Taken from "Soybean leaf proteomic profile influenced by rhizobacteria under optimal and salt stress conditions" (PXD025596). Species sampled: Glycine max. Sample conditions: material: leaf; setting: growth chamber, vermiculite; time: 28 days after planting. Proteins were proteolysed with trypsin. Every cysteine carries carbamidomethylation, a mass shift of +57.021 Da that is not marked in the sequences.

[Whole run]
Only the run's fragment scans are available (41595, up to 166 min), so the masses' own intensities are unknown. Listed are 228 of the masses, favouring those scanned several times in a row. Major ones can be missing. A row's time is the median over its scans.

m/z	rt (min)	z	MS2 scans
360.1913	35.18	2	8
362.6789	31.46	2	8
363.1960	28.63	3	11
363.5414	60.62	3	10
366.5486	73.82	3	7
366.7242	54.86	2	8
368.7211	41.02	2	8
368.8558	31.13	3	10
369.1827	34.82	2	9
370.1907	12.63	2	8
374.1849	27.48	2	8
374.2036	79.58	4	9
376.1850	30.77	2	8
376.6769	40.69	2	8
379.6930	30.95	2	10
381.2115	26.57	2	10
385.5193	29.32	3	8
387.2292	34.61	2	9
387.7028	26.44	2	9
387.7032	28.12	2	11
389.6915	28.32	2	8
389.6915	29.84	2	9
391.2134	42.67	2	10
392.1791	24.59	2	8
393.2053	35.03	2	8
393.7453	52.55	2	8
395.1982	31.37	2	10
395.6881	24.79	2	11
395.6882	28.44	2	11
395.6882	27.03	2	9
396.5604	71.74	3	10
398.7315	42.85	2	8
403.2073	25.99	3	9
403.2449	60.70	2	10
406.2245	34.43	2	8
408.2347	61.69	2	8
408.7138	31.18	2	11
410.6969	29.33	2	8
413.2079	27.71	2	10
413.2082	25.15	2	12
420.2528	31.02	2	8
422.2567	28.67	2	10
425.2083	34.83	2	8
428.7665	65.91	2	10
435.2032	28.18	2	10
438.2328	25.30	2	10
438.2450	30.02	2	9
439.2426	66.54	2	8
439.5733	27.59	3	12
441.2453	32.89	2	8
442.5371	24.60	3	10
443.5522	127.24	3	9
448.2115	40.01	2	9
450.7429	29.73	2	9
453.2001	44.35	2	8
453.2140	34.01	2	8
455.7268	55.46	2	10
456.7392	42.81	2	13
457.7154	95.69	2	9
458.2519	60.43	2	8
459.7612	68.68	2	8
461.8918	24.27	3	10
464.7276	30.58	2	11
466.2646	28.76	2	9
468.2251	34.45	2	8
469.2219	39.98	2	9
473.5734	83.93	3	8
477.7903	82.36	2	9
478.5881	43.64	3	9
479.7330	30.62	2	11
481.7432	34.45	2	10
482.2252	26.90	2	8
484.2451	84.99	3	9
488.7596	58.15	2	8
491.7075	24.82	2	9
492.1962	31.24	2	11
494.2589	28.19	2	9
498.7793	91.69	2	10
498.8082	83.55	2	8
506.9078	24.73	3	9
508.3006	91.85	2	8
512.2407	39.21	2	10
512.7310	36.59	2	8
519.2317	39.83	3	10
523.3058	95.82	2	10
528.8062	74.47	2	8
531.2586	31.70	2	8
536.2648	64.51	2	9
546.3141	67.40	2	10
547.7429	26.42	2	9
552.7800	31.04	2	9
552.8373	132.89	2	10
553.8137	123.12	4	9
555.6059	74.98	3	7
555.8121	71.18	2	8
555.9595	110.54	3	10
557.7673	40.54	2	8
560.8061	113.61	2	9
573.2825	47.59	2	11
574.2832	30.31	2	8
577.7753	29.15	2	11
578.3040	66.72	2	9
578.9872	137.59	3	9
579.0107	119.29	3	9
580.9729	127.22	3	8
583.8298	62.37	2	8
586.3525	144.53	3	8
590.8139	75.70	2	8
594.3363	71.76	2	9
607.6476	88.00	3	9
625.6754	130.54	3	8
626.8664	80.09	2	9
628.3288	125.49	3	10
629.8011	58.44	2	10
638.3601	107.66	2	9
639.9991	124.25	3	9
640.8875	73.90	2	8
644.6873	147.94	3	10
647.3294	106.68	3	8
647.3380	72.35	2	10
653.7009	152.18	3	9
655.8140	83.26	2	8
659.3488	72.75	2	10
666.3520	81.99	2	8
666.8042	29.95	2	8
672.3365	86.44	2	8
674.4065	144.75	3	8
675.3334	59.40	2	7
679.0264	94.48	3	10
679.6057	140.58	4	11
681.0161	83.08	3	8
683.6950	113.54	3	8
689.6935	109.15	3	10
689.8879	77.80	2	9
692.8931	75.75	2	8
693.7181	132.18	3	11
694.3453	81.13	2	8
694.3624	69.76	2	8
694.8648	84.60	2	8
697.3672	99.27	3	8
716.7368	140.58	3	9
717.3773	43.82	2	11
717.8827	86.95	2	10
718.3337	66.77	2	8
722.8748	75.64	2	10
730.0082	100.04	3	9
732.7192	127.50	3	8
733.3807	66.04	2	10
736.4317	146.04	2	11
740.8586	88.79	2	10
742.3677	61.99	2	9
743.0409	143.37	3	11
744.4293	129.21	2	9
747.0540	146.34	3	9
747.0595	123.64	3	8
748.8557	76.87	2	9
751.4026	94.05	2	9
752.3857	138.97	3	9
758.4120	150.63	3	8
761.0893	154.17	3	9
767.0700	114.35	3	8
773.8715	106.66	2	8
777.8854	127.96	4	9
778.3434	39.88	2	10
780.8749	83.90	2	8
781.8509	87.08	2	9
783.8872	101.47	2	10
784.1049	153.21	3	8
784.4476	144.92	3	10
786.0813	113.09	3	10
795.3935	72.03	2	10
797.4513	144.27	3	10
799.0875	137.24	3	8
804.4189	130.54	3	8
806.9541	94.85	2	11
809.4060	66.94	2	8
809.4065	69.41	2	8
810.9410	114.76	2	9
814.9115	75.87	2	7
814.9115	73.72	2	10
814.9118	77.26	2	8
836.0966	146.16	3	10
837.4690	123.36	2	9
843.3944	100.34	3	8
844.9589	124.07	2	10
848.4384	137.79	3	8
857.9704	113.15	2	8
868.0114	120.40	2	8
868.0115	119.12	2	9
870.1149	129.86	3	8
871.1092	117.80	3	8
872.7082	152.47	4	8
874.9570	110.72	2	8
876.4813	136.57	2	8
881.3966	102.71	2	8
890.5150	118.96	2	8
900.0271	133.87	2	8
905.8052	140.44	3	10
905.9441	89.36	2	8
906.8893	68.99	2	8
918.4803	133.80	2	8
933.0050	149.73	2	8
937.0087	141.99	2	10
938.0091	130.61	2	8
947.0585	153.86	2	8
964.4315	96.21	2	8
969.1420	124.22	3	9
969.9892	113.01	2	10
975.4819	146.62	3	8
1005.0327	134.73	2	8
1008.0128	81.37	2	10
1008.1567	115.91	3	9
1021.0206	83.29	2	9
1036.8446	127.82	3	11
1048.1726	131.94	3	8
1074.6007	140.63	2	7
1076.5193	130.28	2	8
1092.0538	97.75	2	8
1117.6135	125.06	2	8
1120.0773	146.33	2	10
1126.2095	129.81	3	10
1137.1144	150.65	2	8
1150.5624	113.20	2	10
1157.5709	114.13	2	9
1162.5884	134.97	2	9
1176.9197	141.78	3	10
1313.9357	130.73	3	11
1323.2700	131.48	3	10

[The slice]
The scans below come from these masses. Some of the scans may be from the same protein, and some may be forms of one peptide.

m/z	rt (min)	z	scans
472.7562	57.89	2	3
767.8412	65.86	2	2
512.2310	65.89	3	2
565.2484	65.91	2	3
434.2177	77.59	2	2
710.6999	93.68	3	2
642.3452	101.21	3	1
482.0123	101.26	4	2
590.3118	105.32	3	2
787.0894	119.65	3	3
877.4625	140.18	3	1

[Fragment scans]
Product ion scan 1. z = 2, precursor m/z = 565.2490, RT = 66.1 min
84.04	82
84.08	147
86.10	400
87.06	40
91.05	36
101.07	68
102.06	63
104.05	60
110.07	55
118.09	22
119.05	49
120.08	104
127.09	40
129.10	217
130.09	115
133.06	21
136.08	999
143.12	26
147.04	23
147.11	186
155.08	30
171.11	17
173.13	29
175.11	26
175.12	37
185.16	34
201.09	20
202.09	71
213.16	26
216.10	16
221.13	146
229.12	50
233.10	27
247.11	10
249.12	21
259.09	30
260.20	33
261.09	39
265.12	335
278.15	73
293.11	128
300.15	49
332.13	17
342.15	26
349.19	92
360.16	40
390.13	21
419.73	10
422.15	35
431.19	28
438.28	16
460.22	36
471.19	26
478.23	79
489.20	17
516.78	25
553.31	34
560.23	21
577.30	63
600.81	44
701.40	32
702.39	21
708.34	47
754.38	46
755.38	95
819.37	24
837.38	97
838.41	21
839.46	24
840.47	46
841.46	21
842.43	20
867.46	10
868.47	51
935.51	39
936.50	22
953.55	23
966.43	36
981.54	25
Suggested sequence: YEEMVEAMK
Certainty: 0.99
Ions assigned: immonium E-H2O at 84.04, immonium K-NH3 at 84.08, immonium E at 102.06, immonium M at 104.05, y1-H2O at 129.10, y1-NH3 at 130.09, immonium Y at 136.08, y1 at 147.11, int(EA) at 201.09, int(VE) at 229.12, int(EM-CO) at 233.10, int(EE) at 259.09, int(EM) at 261.09, a2 at 265.12, y2 at 278.15, b2 at 293.11, int(VEA) at 300.15, int(EAM) at 332.13, int(EMV-H2O) at 342.15, y3 at 349.19, int(EMV) at 360.16, int(EEM) at 390.13, b3 at 422.15, int(MVEA) at 431.19, y4-H2O at 460.22, y4 at 478.23, int(EEMV) at 489.20, y5 at 577.30, y6 at 708.34, y7-H2O at 819.37, y7 at 837.38, y8 at 966.43
Likely also present: RAPIDSNLLK, charge 2, m/z 563.83; its peaks: y2 at 260.20, b4 at 438.28, b5 at 553.31, b7 at 754.38, b8 at 867.46

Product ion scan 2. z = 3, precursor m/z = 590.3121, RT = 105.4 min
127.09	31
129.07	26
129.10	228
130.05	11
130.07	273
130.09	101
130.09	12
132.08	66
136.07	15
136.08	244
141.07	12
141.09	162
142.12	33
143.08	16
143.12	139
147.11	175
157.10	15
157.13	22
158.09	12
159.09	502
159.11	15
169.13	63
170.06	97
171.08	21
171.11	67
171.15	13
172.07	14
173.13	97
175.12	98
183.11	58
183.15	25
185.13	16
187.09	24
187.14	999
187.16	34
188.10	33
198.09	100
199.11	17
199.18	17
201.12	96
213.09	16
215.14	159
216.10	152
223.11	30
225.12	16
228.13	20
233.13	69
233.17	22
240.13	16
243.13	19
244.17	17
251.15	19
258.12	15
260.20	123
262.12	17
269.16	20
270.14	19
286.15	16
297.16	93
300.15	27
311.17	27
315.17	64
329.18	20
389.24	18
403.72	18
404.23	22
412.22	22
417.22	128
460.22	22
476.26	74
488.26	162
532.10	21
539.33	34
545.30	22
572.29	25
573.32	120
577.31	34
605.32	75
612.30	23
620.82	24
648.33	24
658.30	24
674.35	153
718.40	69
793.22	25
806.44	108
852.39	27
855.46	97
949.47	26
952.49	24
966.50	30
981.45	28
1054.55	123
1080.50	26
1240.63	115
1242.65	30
Suggested sequence: TLNTVWAQHLSEELK
Certainty: 0.99
Ions assigned: y1-H2O at 129.10, y1-NH3 at 130.09, y1 at 147.11, immonium W at 159.09, a2 at 187.14, b2 at 215.14, y2 at 260.20, int(NTV-H2O) at 297.16, b3-H2O at 311.17, int(NTV) at 315.17, b3 at 329.18, y3 at 389.24, b4-H2O at 412.22, y5 at 605.32, y10++ at 620.82, y6 at 718.40, y7 at 855.46, y9 at 1054.55, y10 at 1240.63

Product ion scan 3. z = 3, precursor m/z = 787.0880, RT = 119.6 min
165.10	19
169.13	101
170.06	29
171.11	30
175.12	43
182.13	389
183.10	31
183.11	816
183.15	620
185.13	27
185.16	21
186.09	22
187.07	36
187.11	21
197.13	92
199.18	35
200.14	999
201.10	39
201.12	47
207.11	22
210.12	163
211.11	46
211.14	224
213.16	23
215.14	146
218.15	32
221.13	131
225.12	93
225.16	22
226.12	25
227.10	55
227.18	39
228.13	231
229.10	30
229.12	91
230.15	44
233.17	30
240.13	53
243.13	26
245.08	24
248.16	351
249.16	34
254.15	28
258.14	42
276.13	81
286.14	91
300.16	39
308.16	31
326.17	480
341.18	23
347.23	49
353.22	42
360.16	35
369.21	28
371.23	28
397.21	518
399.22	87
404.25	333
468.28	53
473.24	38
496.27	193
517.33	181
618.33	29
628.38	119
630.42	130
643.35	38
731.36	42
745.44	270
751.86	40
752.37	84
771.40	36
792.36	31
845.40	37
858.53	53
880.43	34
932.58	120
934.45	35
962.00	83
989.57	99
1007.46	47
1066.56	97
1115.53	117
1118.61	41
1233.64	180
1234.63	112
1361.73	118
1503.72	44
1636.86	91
Suggested sequence: QVPIDAVFQKDEMIDIIGVTK
Certainty: 0.99
Ions assigned: a2 at 200.14, b2-H2O at 210.12, b2-NH3 at 211.11, b2 at 228.13, y2-H2O at 230.15, int(GVT-H2O) at 240.13, y2 at 248.16, int(GVT) at 258.14, int(DAV) at 286.14, int(IDA) at 300.16, b3-NH3 at 308.16, int(PID) at 326.17, y3 at 347.23, int(MID) at 360.16, int(PIDA) at 397.21, int(IDAV) at 399.22, y4 at 404.25, int(MIDI) at 473.24, int(PIDAV) at 496.27, y5 at 517.33, y6 at 630.42, int(PIDAVF) at 643.35, y7 at 745.44, y8 at 858.53, y9 at 989.57, y19++ at 1066.56, y10 at 1118.61, y11 at 1233.64, y12 at 1361.73, y14 at 1636.86

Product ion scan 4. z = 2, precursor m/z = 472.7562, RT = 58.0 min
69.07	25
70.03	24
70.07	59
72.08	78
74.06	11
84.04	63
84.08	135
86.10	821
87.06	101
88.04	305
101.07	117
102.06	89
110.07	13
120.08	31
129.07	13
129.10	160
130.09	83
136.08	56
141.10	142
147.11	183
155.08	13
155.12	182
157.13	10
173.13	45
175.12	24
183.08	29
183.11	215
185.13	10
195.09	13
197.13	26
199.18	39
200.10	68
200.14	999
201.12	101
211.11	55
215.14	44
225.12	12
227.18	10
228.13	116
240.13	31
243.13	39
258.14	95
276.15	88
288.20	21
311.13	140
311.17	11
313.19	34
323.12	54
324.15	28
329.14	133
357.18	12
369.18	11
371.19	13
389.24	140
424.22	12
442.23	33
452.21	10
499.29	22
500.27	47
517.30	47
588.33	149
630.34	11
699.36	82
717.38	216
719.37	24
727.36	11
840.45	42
Suggested sequence: NIEAQLEK
Certainty: 0.99
Ions assigned: immonium E-H2O at 84.04, immonium K-NH3 at 84.08, immonium L/I at 86.10, a1 at 87.06, immonium Q at 101.07, immonium E at 102.06, y1-H2O at 129.10, y1-NH3 at 130.09, y1 at 147.11, int(AQ) at 200.10, a2 at 200.14, b2-NH3 at 211.11, int(IE-CO) at 215.14, int(IE-H2O) at 225.12, b2 at 228.13, int(IE) at 243.13, y2-H2O at 258.14, y2 at 276.15, int(EAQ-H2O) at 311.13, int(AQL) at 313.19, int(EAQ) at 329.14, b3 at 357.18, int(QLE) at 371.19, y3 at 389.24, int(IEAQ) at 442.23, y4-H2O at 499.29, y4-NH3 at 500.27, y4 at 517.30, y5 at 588.33, y6-H2O at 699.36, y6 at 717.38

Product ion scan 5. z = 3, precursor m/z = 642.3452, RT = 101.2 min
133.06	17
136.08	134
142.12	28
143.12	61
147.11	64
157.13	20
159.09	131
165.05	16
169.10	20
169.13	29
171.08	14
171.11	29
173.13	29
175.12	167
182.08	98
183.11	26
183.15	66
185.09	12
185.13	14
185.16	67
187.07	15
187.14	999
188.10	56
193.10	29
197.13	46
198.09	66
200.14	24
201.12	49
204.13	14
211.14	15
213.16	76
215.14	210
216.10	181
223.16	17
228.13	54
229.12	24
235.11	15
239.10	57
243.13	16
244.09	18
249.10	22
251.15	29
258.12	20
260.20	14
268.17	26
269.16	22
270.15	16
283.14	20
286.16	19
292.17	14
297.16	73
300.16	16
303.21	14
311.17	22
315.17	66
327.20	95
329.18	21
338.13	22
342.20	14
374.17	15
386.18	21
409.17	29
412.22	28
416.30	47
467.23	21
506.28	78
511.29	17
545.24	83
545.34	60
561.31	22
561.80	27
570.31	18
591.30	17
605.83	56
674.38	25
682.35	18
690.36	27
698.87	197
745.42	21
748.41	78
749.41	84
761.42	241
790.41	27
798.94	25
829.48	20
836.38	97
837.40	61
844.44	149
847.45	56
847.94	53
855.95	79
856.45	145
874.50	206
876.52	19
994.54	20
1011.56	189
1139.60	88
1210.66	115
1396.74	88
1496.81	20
Against scan 2, this peptide measures about 156.10 Da heavier. The peaks in common include scan 2's b2 and b3. Shifted by that mass: that scan's y1 to 303.21 (y2 here), y2 to 416.30 (y3 here), y3 to 545.34 (y4 here), y5 to 761.42 (y6 here), y6 to 874.50 (y7 here).
Suggested sequence: TLNTVWAQHLSEELKR
Certainty: 0.99
Ions assigned: immonium W at 159.09, int(TV-CO) at 173.13, y1 at 175.12, int(TV-H2O) at 183.11, a2 at 187.14, int(NT-CO) at 188.10, b2-H2O at 197.13, int(NT-H2O) at 198.09, y3-NH3++ at 200.14, int(TV) at 201.12, b2 at 215.14, int(NT) at 216.10, int(HL-CO) at 223.16, int(LN) at 228.13, int(EL) at 243.13, int(HL) at 251.15, int(WA) at 258.12, int(VW) at 286.16, int(NTV-H2O) at 297.16, y2 at 303.21, b3-H2O at 311.17, int(NTV) at 315.17, b3 at 329.18, int(WAQ) at 386.18, b4-H2O at 412.22, y3 at 416.30, int(HLSE) at 467.23, y8++ at 506.28, b5-H2O at 511.29, y4 at 545.34, y9-H2O++ at 561.31, y9-NH3++ at 561.80, y9++ at 570.31, y10++ at 605.83, y5 at 674.38, b12-NH3++ at 682.35, y11-NH3++ at 690.36, y11++ at 698.87, y12++ at 748.41, y6 at 761.42, y13-NH3++ at 790.41, y13++ at 798.94, y14-NH3++ at 847.45, y14++ at 855.95, y14++ iso1 at 856.45, y7 at 874.50, y8-NH3 at 994.54, y8 at 1011.56, y9 at 1139.60, y10 at 1210.66, y11 at 1396.74

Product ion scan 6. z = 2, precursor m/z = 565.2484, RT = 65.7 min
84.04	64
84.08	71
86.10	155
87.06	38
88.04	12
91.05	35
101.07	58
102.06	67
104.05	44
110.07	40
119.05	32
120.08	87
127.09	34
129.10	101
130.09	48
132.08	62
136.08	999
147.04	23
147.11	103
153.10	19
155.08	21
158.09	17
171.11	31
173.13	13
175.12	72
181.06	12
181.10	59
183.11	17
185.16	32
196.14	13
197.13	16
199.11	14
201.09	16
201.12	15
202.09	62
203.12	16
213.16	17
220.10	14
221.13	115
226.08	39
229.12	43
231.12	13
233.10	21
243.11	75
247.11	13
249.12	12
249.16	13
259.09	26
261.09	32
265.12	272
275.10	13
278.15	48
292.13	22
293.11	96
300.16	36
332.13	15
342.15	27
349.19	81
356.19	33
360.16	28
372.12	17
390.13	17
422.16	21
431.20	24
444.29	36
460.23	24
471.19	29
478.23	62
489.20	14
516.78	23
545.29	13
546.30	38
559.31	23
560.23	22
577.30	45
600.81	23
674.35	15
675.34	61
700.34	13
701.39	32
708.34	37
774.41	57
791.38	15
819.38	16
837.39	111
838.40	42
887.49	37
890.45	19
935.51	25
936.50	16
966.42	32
Same precursor as scan 1 and at about the same time. Recurring here: scan 1's y1, y2, y3, y4, y5, y6, y7 and y8.
Suggested sequence: YEEMVEAMK
Certainty: 0.99
Ions assigned: immonium E-H2O at 84.04, immonium K-NH3 at 84.08, immonium E at 102.06, immonium M at 104.05, y1-H2O at 129.10, y1-NH3 at 130.09, immonium Y at 136.08, y1 at 147.11, int(EA) at 201.09, int(VE-CO) at 201.12, int(MV-CO) at 203.12, int(VE) at 229.12, int(MV) at 231.12, int(EM-CO) at 233.10, int(EE) at 259.09, int(EM) at 261.09, a2 at 265.12, b2-H2O at 275.10, y2 at 278.15, b2 at 293.11, int(VEA) at 300.16, int(EAM) at 332.13, int(EMV-H2O) at 342.15, y3 at 349.19, int(EMV) at 360.16, int(EEM-H2O) at 372.12, int(EEM) at 390.13, b3 at 422.16, int(MVEA) at 431.20, y4-H2O at 460.23, y4 at 478.23, int(EEMV) at 489.20, y5 at 577.30, y6 at 708.34, y7-H2O at 819.38, y7 at 837.39, y8 at 966.42

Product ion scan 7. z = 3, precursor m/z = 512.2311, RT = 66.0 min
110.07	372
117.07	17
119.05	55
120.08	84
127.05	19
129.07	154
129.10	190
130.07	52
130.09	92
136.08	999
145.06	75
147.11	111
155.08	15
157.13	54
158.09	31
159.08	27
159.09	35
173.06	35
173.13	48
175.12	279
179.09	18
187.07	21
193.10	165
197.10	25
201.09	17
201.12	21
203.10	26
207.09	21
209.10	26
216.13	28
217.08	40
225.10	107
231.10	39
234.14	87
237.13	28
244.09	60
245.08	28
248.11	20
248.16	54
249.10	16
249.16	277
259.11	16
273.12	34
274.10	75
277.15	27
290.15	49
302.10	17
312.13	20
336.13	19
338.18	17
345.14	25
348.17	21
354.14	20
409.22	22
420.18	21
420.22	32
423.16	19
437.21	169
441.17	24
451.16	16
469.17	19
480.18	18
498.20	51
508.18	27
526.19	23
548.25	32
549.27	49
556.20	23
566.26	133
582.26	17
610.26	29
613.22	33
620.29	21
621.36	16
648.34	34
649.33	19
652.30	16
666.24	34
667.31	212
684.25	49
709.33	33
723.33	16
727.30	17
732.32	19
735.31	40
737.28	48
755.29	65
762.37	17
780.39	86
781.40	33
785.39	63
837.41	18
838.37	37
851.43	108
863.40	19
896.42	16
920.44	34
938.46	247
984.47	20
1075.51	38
Suggested sequence: AGDESHSALTEFDR
Certainty: 0.99
Ions assigned: immonium H at 110.07, immonium F at 120.08, b2 at 129.07, y1-NH3 at 158.09, y1 at 175.12, b3 at 244.09, y2-NH3 at 273.12, y2 at 290.15, int(GDE) at 302.10, int(SHS) at 312.13, int(ESH-H2O) at 336.13, int(ESH) at 354.14, int(HSAL) at 409.22, y3-NH3 at 420.18, y3 at 437.21, int(ESHS) at 441.17, int(DESH) at 469.17, y4-H2O at 548.25, y4 at 566.26, b7-H2O at 666.24, y5 at 667.31, b7 at 684.25, y13-H2O++ at 723.33, a8 at 727.30, y13++ at 732.32, b8-H2O at 737.28, b8 at 755.29, y6-H2O at 762.37, y6 at 780.39, y7 at 851.43, y8-H2O at 920.44, y8 at 938.46, y9 at 1075.51
Likely also present: YLSGEAQHVEWSK, charge 3, m/z 511.92; its peaks: y1 at 147.11, y2 at 234.14, b2 at 277.15, y3 at 420.22, y4 at 549.27, y5 at 648.34, y6 at 785.39

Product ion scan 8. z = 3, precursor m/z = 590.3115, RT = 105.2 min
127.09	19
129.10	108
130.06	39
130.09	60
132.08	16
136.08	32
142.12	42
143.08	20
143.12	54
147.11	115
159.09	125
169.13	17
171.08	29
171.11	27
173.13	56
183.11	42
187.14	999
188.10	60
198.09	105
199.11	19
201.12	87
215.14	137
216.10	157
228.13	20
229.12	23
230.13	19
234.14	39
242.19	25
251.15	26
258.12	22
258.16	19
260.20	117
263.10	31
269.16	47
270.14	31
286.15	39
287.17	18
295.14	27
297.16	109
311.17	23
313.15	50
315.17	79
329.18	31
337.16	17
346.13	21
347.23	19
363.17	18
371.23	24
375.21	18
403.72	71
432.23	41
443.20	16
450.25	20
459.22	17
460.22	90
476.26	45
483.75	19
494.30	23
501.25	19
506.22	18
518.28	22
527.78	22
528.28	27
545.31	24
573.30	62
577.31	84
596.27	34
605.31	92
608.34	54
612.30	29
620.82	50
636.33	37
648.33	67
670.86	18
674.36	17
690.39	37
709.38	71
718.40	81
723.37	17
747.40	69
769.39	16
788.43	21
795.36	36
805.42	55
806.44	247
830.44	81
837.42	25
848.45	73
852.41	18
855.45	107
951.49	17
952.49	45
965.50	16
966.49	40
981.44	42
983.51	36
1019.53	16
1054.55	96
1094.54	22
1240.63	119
The same precursor as scan 2 and at about the same time. Shared peaks include that scan's y1, y2, y5, y6, y7, y9, y10 and y10++.
Suggested sequence: TLNTVWAQHLSEELK
Certainty: 0.99
Ions assigned: y1-H2O at 129.10, y1-NH3 at 130.09, y1 at 147.11, immonium W at 159.09, int(TV-CO) at 173.13, int(TV-H2O) at 183.11, a2 at 187.14, int(NT-CO) at 188.10, int(NT-H2O) at 198.09, int(TV) at 201.12, b2 at 215.14, int(NT) at 216.10, int(LN) at 228.13, int(WA-CO) at 230.13, int(HL) at 251.15, int(WA) at 258.12, int(VW-CO) at 258.16, y2 at 260.20, int(VW) at 286.15, int(NTV-H2O) at 297.16, b3-H2O at 311.17, int(NTV) at 315.17, b3 at 329.18, int(AQH) at 337.16, int(SEE) at 346.13, y3-H2O at 371.23, int(AQHL) at 450.25, y4-NH3 at 501.25, y4 at 518.28, y9++ at 527.78, y9++ iso1 at 528.28, y5 at 605.31, y10-NH3++ at 612.30, y10++ at 620.82, y6 at 718.40, b7-NH3 at 769.39, y7 at 855.45, y8-H2O at 965.50, y8-NH3 at 966.49, y8 at 983.51, y9 at 1054.55, y10 at 1240.63
Likely also present: KLYEGGVTLPTNFLSK, charge 3, m/z 589.66; its peaks: y2 at 234.14, b2 at 242.19, y3 at 347.23, y4 at 494.30, y5 at 608.34, b6 at 648.33, y6 at 709.38, b7 at 747.40, y7 at 806.44, b8 at 848.45

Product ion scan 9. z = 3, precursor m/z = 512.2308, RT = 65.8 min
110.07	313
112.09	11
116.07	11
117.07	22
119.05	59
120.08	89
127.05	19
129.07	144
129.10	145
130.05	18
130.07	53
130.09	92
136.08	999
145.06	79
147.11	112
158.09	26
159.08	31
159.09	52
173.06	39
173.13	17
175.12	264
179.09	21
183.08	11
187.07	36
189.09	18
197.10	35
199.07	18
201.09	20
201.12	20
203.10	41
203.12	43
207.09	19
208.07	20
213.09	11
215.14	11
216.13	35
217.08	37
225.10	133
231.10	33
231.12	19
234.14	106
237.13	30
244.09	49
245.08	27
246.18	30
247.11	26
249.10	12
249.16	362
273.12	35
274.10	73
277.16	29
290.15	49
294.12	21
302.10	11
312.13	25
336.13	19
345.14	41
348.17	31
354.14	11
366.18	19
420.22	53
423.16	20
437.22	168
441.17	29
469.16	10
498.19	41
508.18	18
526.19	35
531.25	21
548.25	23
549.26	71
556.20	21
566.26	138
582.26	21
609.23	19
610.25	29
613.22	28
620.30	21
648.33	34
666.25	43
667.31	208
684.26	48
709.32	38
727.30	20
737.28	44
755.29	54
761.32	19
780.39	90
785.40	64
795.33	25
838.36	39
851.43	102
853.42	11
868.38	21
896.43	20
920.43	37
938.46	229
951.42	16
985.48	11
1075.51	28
The same precursor as scan 7 and at about the same time. Recurring here: that scan's y2, y3, y4, y5, y6, y7, y8 and y9.
Suggested sequence: AGDESHSALTEFDR
Certainty: 0.99
Ions assigned: immonium H at 110.07, immonium R-NH3 at 112.09, immonium F at 120.08, b2 at 129.07, y1-NH3 at 158.09, y1 at 175.12, b3 at 244.09, y2-NH3 at 273.12, y2 at 290.15, int(SHS-H2O) at 294.12, int(GDE) at 302.10, int(SHS) at 312.13, int(ESH-H2O) at 336.13, int(ESH) at 354.14, y3 at 437.22, int(ESHS) at 441.17, y4-H2O at 548.25, y4 at 566.26, b7-H2O at 666.25, y5 at 667.31, b7 at 684.26, a8 at 727.30, b8-H2O at 737.28, b8 at 755.29, y6 at 780.39, y7 at 851.43, b9 at 868.38, y8 at 938.46, b10-H2O at 951.42, y9 at 1075.51
Likely also present: YLSGEAQHVEWSK, charge 3, m/z 511.92; its peaks: y1 at 147.11, y2 at 234.14, b2 at 277.16, y3 at 420.22, y4 at 549.26, y5 at 648.33, y6 at 785.40

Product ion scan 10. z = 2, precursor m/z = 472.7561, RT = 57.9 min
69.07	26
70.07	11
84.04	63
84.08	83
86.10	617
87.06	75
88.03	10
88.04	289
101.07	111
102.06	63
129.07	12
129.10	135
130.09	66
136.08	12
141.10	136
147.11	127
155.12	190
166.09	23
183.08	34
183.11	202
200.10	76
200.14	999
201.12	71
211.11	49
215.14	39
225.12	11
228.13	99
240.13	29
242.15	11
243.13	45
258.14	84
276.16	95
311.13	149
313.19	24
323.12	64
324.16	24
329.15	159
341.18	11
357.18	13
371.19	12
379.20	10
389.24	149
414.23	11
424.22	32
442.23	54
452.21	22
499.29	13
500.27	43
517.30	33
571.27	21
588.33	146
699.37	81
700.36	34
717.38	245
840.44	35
The same precursor as scan 4 and at about the same time. Recurring here: that scan's b2, b3, y1, y2, y3, y4, y5 and y6.
Suggested sequence: NIEAQLEK
Certainty: 0.99
Ions assigned: immonium E-H2O at 84.04, immonium K-NH3 at 84.08, immonium L/I at 86.10, a1 at 87.06, immonium Q at 101.07, immonium E at 102.06, y1-H2O at 129.10, y1-NH3 at 130.09, y1 at 147.11, int(AQ) at 200.10, a2 at 200.14, b2-NH3 at 211.11, int(IE-CO) at 215.14, int(IE-H2O) at 225.12, b2 at 228.13, int(QL) at 242.15, int(IE) at 243.13, y2-H2O at 258.14, y2 at 276.16, int(EAQ-H2O) at 311.13, int(AQL) at 313.19, int(EAQ) at 329.15, b3 at 357.18, int(QLE) at 371.19, y3 at 389.24, int(IEAQ) at 442.23, y4-H2O at 499.29, y4-NH3 at 500.27, y4 at 517.30, y5 at 588.33, y6-H2O at 699.37, y6 at 717.38

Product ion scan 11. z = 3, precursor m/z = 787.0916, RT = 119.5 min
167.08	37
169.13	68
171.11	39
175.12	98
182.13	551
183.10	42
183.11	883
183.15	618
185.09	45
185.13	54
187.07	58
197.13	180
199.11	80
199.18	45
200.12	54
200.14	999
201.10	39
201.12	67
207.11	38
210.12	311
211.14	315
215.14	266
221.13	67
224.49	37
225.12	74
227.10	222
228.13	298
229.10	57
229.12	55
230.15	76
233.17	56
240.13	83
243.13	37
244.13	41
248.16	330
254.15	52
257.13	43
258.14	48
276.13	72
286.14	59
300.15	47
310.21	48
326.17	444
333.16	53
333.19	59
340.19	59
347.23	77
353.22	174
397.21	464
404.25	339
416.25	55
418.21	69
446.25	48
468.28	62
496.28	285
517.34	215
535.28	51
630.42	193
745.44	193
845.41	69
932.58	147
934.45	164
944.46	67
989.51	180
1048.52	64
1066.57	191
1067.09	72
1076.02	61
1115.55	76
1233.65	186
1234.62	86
Same precursor as scan 3 and at about the same time. Recurring here: that scan's y2, y3, y4, y5, y6, y7, y11 and y19++.
Suggested sequence: QVPIDAVFQKDEMIDIIGVTK
Certainty: 0.90
Ions assigned: a2 at 200.14, b2-H2O at 210.12, b2 at 228.13, y2-H2O at 230.15, int(GVT-H2O) at 240.13, y2 at 248.16, int(GVT) at 258.14, int(DAV) at 286.14, int(IDA) at 300.15, int(VPI) at 310.21, int(PID) at 326.17, y3 at 347.23, int(PIDA) at 397.21, y4 at 404.25, int(PIDAV) at 496.28, y5 at 517.34, y6 at 630.42, y7 at 745.44, y19++ at 1066.57, y11 at 1233.65

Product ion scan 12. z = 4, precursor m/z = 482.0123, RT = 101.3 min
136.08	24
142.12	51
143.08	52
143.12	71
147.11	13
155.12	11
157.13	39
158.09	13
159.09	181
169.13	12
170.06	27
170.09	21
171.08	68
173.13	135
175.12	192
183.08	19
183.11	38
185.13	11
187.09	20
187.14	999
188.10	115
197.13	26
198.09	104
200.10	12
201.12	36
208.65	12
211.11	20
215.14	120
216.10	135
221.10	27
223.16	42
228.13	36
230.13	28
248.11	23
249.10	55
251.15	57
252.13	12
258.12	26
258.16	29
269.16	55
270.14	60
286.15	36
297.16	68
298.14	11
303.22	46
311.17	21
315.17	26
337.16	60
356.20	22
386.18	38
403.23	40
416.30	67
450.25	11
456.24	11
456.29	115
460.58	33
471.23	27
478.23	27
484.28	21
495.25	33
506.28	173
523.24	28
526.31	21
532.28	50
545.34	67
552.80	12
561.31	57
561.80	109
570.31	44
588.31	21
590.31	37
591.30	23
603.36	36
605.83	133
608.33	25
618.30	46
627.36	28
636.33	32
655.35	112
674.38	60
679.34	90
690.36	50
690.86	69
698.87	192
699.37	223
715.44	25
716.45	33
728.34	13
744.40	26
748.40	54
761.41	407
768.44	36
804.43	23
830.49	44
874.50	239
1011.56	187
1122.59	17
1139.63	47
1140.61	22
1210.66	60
The same neutral mass as scan 5, at another charge and at about the same time. Recurring here: that scan's y8, y8++, y9, y9++, y10, y10++, y11++ and y12++.
Suggested sequence: TLNTVWAQHLSEELKR
Certainty: 0.99
Ions assigned: y1-NH3 at 158.09, immonium W at 159.09, int(TV-CO) at 173.13, y1 at 175.12, int(TV-H2O) at 183.11, a2 at 187.14, int(NT-CO) at 188.10, b2-H2O at 197.13, int(NT-H2O) at 198.09, int(AQ) at 200.10, int(TV) at 201.12, y3++ at 208.65, b2 at 215.14, int(NT) at 216.10, int(HL-CO) at 223.16, int(LN) at 228.13, int(WA-CO) at 230.13, int(HL) at 251.15, int(WA) at 258.12, int(VW-CO) at 258.16, int(VW) at 286.15, int(NTV-H2O) at 297.16, y2 at 303.22, b3-H2O at 311.17, int(NTV) at 315.17, int(AQH) at 337.16, int(WAQ) at 386.18, y3 at 416.30, int(AQHL) at 450.25, y8++ at 506.28, int(WAQH) at 523.24, y4 at 545.34, y9-H2O++ at 561.31, y9-NH3++ at 561.80, y9++ at 570.31, y10++ at 605.83, y5 at 674.38, y11-NH3++ at 690.36, b12++ at 690.86, y11++ at 698.87, y11++ iso1 at 699.37, y6-NH3 at 744.40, y12++ at 748.40, y6 at 761.41, y7 at 874.50, y8 at 1011.56, y9-NH3 at 1122.59, y9 at 1139.63, y10 at 1210.66
Likely also present: RAQLGEIFELDR, charge 3, m/z 482.93; its peaks: b3 at 356.20, y3 at 403.23, b5 at 526.31, y4 at 532.28, b6 at 655.35, y5 at 679.34, b7 at 768.44

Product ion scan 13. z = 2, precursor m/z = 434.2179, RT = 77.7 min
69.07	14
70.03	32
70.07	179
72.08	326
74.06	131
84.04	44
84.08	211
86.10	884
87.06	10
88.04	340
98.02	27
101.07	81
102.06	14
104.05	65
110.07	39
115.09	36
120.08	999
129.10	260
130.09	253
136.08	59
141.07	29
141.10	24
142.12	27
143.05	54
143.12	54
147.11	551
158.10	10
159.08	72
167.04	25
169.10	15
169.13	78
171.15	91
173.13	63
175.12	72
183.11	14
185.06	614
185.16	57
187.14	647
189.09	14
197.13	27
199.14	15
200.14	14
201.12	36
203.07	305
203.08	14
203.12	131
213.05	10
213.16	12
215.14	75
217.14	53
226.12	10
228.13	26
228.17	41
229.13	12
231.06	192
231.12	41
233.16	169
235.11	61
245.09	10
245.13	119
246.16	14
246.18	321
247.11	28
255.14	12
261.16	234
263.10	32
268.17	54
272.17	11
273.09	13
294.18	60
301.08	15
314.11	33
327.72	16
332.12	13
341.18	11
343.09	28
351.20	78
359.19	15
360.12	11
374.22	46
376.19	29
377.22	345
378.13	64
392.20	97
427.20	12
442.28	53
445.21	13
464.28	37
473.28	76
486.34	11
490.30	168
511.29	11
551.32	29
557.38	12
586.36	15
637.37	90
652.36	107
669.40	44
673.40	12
Suggested sequence: DDFIMVK
Certainty: 0.98
Ions assigned: immonium V at 72.08, immonium K-NH3 at 84.08, immonium L/I at 86.10, a1 at 88.04, immonium M at 104.05, immonium F at 120.08, y1-H2O at 129.10, y1-NH3 at 130.09, y1 at 147.11, a2 at 203.07, int(MV-CO) at 203.12, b2-H2O at 213.05, int(IM-CO) at 217.14, y2-H2O at 228.17, b2 at 231.06, int(MV) at 231.12, int(FI-CO) at 233.16, int(DF-CO) at 235.11, int(IM) at 245.13, y2 at 246.18, int(FI) at 261.16, int(DF) at 263.10, b3-H2O at 360.12, int(DFI) at 376.19, y3 at 377.22, b3 at 378.13, int(FIM) at 392.20, y4-NH3 at 473.28, y4 at 490.30, y5 at 637.37
Likely also present: DKPVALSIVQAR, charge 3, m/z 432.93; its peaks: y1 at 175.12, y2 at 246.16, b3 at 341.18, b5 at 511.29, y5 at 586.36, y6 at 673.40

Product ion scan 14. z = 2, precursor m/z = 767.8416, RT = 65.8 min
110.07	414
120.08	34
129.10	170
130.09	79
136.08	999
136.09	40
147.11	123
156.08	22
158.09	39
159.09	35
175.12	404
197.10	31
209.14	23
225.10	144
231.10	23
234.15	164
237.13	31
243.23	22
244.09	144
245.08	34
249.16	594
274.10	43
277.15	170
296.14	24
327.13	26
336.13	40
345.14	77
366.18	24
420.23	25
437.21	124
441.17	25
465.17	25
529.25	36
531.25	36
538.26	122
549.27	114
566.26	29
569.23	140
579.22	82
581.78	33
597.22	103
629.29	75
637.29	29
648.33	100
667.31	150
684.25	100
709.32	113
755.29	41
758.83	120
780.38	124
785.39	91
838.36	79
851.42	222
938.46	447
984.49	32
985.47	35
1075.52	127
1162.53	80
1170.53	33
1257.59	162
Same neutral mass as scan 9, at another charge and at about the same time. The peaks in common include scan 9's y1, y3, y4, y5, y6, y7, y8 and y9.
Suggested sequence: AGDESHSALTEFDR
Certainty: 0.99
Ions assigned: immonium H at 110.07, immonium F at 120.08, y1-NH3 at 158.09, y1 at 175.12, int(SH-CO) at 197.10, int(SH) at 225.10, int(TE) at 231.10, b3 at 244.09, int(DE) at 245.08, int(HSA) at 296.14, y3 at 437.21, int(ESHS) at 441.17, y9-H2O++ at 529.25, y9++ at 538.26, y4 at 566.26, a6 at 569.23, b6-H2O at 579.22, y10++ at 581.78, b6 at 597.22, y11-H2O++ at 637.29, y5 at 667.31, b7 at 684.25, b8 at 755.29, prec-H2O++ at 758.83, y6 at 780.38, y7 at 851.42, y8 at 938.46, y9 at 1075.52, y10 at 1162.53
Likely also present: YLSGEAQHVEWSK, charge 2, m/z 767.37; its peaks: y1 at 147.11, y2 at 234.15, b2 at 277.15, y4 at 549.27, y5 at 648.33, y6 at 785.39, y8 at 984.49, b9 at 985.47, y11 at 1257.59

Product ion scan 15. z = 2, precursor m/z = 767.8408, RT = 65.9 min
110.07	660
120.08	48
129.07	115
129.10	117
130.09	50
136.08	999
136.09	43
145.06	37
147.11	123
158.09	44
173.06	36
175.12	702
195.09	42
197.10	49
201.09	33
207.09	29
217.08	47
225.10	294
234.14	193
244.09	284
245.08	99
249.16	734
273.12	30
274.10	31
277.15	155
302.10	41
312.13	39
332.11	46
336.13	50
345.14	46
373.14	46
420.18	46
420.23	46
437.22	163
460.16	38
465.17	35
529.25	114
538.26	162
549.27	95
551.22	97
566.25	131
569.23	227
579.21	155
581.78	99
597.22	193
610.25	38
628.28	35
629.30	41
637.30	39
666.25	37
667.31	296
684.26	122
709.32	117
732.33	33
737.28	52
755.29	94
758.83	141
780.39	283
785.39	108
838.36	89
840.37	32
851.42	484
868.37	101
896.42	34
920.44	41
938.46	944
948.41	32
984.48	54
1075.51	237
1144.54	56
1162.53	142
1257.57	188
Same precursor as scan 14 and at about the same time. The peaks in common include scan 14's y5, y6, y7, y8, y9, y9++, y10 and y10++.
Suggested sequence: AGDESHSALTEFDR
Certainty: 0.99
Ions assigned: immonium H at 110.07, immonium F at 120.08, b2 at 129.07, int(GD-CO) at 145.06, y1-NH3 at 158.09, int(GD) at 173.06, y1 at 175.12, int(SH-CO) at 197.10, int(SH-H2O) at 207.09, int(ES) at 217.08, int(SH) at 225.10, b3 at 244.09, int(DE) at 245.08, y2-NH3 at 273.12, int(GDE) at 302.10, int(SHS) at 312.13, int(DES) at 332.11, a4 at 345.14, b4 at 373.14, y3-NH3 at 420.18, y3 at 437.22, b5 at 460.16, y9-H2O++ at 529.25, y9++ at 538.26, y4 at 566.25, a6 at 569.23, b6-H2O at 579.21, y10++ at 581.78, b6 at 597.22, y11-H2O++ at 637.30, b7-H2O at 666.25, y5 at 667.31, b7 at 684.26, y13++ at 732.33, b8-H2O at 737.28, b8 at 755.29, prec-H2O++ at 758.83, y6 at 780.39, y7 at 851.42, b9 at 868.37, y8-H2O at 920.44, y8 at 938.46, y9 at 1075.51, y10-H2O at 1144.54, y10 at 1162.53

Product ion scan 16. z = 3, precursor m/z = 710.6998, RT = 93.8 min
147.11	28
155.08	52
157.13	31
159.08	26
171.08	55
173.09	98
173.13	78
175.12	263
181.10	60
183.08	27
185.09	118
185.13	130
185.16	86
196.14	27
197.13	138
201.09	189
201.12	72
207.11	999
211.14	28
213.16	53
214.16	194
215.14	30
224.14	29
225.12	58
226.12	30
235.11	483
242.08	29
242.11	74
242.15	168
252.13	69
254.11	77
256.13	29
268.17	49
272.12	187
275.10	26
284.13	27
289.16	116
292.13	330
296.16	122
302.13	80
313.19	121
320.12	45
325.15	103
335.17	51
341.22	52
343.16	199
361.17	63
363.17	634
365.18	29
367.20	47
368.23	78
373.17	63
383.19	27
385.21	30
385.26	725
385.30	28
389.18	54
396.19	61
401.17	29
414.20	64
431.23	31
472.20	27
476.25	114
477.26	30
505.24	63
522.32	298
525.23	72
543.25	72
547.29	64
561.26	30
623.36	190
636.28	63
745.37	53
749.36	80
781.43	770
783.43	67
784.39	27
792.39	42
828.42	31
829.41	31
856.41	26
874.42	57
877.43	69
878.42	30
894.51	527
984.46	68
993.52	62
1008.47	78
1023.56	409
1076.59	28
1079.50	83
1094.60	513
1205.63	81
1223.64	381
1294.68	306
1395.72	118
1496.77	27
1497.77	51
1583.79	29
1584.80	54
Suggested sequence: AYQLASTTAEAELASTHPIR
Certainty: 0.99
Ions assigned: int(TA-H2O) at 155.08, int(LA-CO) at 157.13, int(AS) at 159.08, int(TA) at 173.09, y1 at 175.12, int(AE-H2O) at 183.08, int(LA) at 185.13, int(AE) at 201.09, a2 at 207.11, int(PI) at 211.14, int(QL-CO) at 214.16, b2 at 235.11, int(QL) at 242.15, int(AEA-H2O) at 254.11, int(AEA) at 272.12, int(TAE-H2O) at 284.13, int(YQ) at 292.13, int(TAE) at 302.13, int(QLA) at 313.19, a3 at 335.17, int(ASTT) at 361.17, b3 at 363.17, y3-NH3 at 368.23, int(TAEA) at 373.17, y3 at 385.26, int(AEAE) at 401.17, b4 at 476.25, y4 at 522.32, b5 at 547.29, y5 at 623.36, y7 at 781.43, y8 at 894.51, y9 at 1023.56, y10-H2O at 1076.59, y10 at 1094.60, y11-H2O at 1205.63, y11 at 1223.64, y12 at 1294.68, y13 at 1395.72, y14 at 1496.77
Likely also present: VLQAMQLMTDNR, charge 2, m/z 710.36; its peaks: b2 at 213.16, y2 at 289.16, b3 at 341.22, y4 at 505.24, y5 at 636.28, y6 at 749.36, y8 at 1008.47, y9 at 1079.50

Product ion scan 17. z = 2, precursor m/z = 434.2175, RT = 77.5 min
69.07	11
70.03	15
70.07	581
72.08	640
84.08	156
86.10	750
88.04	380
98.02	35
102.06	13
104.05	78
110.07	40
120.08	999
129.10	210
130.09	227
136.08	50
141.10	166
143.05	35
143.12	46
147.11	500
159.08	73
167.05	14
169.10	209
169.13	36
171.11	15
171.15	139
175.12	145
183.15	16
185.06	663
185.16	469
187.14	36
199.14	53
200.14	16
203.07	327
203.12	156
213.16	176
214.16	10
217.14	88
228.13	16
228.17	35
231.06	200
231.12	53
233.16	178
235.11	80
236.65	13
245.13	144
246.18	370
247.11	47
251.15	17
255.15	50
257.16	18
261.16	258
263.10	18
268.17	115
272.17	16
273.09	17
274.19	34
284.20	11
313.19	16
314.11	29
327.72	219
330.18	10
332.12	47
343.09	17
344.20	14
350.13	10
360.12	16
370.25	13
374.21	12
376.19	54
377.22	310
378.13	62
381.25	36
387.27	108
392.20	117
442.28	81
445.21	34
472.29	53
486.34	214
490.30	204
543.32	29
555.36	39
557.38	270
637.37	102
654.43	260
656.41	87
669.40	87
Same precursor as scan 13 and at about the same time. Recurring here: that scan's b2, b3, y1, y2, y3, y4 and y5.
Suggested sequence: DDFIMVK
Certainty: 0.98
Ions assigned: immonium V at 72.08, immonium K-NH3 at 84.08, immonium L/I at 86.10, a1 at 88.04, immonium M at 104.05, immonium F at 120.08, y1-H2O at 129.10, y1-NH3 at 130.09, y1 at 147.11, a2 at 203.07, int(MV-CO) at 203.12, int(IM-CO) at 217.14, y2-H2O at 228.17, b2 at 231.06, int(MV) at 231.12, int(FI-CO) at 233.16, int(DF-CO) at 235.11, int(IM) at 245.13, y2 at 246.18, int(FI) at 261.16, int(DF) at 263.10, int(IMV) at 344.20, a3 at 350.13, b3-H2O at 360.12, int(DFI) at 376.19, y3 at 377.22, b3 at 378.13, int(FIM) at 392.20, y4 at 490.30, y5 at 637.37

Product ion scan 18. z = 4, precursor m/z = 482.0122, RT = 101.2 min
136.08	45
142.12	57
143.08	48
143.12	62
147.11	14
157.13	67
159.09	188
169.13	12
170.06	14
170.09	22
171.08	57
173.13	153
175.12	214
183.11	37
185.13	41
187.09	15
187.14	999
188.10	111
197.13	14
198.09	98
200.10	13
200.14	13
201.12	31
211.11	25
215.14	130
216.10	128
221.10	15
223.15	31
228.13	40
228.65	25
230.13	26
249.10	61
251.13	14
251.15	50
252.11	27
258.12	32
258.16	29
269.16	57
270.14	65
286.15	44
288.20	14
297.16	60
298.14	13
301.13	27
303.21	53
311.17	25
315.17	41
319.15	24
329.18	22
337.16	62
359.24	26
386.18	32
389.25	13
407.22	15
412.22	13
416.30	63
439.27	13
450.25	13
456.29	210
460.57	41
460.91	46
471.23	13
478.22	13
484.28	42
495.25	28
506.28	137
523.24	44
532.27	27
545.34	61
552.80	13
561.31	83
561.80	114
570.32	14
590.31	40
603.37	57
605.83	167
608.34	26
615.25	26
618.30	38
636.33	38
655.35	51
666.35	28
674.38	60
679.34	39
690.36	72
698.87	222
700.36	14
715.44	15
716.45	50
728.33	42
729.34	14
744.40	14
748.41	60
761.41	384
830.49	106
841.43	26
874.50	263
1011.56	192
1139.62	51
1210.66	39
The same precursor as scan 12 and at about the same time. The peaks in common include scan 12's y8, y8++, y9, y9++, y10, y10++, y11++ and y12++.
Suggested sequence: TLNTVWAQHLSEELKR
Certainty: 0.99
Ions assigned: immonium W at 159.09, int(TV-CO) at 173.13, y1 at 175.12, int(TV-H2O) at 183.11, a2 at 187.14, int(NT-CO) at 188.10, b2-H2O at 197.13, int(NT-H2O) at 198.09, int(AQ) at 200.10, y3-NH3++ at 200.14, int(TV) at 201.12, b2 at 215.14, int(NT) at 216.10, int(HL-CO) at 223.15, int(LN) at 228.13, int(WA-CO) at 230.13, int(HL) at 251.15, int(WA) at 258.12, int(VW-CO) at 258.16, int(VW) at 286.15, int(NTV-H2O) at 297.16, y2 at 303.21, b3-H2O at 311.17, int(NTV) at 315.17, b3 at 329.18, int(AQH) at 337.16, int(WAQ) at 386.18, b4-H2O at 412.22, y3 at 416.30, int(AQHL) at 450.25, y8++ at 506.28, y4 at 545.34, y9-H2O++ at 561.31, y9-NH3++ at 561.80, y9++ at 570.32, y10++ at 605.83, y5 at 674.38, y11-NH3++ at 690.36, y11++ at 698.87, y6-NH3 at 744.40, y12++ at 748.41, y6 at 761.41, y7 at 874.50, y8 at 1011.56, y9 at 1139.62, y10 at 1210.66

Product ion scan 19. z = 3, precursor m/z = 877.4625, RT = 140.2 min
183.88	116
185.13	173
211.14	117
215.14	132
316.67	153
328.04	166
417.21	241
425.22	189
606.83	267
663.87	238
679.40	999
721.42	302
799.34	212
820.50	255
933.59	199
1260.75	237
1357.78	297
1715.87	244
Suggested sequence: ETCEPVTIIETPPMVIVGVVGYVK
Certainty: 0.60
Competing matches: none of these (confidence 0.40)
Ions assigned: int(TI) at 215.14, int(PPMV) at 425.22, y13++ at 679.40, y7 at 721.42, b7-H2O at 799.34, y8 at 820.50, y9 at 933.59, y12 at 1260.75, y13 at 1357.78

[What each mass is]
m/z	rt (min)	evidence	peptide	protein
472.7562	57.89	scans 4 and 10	NIEAQLEK	50S ribosomal protein L3 (I1LDE9)
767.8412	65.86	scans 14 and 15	AGDESHSALTEFDR	50S ribosomal protein L3 (I1LDE9)
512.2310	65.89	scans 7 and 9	AGDESHSALTEFDR	50S ribosomal protein L3 (I1LDE9)
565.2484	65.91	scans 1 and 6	YEEMVEAMK	GF14C
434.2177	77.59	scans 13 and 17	DDFIMVK	50S ribosomal protein L3 (I1LDE9)
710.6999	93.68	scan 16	AYQLASTTAEAELASTHPIR	GF14C
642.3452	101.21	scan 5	TLNTVWAQHLSEELKR	50S ribosomal protein L3 (I1LDE9)
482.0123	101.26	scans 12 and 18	TLNTVWAQHLSEELKR	50S ribosomal protein L3 (I1LDE9)
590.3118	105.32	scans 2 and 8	TLNTVWAQHLSEELK	50S ribosomal protein L3 (I1LDE9)
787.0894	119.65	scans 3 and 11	QVPIDAVFQKDEMIDIIGVTK	50S ribosomal protein L3 (I1LDE9)
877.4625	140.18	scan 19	ETCEPVTIIETPPMVIVGVVGYVK (uncertain)	50S ribosomal protein L3 (I1LDE9), if the peptide is right

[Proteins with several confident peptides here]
- Scans 1, 6 and 16: 2 peptides of 14-3-3-like protein C (GF14C, Q96452). These scans cover residues 23-31 and 154-173 of its 258 residues.
- Scans 2, 3, 4, 5, 7, 8, 9, 10, 11, 12, 13, 14, 15, 17 and 18: 6 peptides of 50S ribosomal protein L3 (LOC100806786, I1LDE9). These scans cover residues 101-116, 145-152, 205-225, 291-304 and 323-329 of its 389 residues. Scan 19 may belong here too.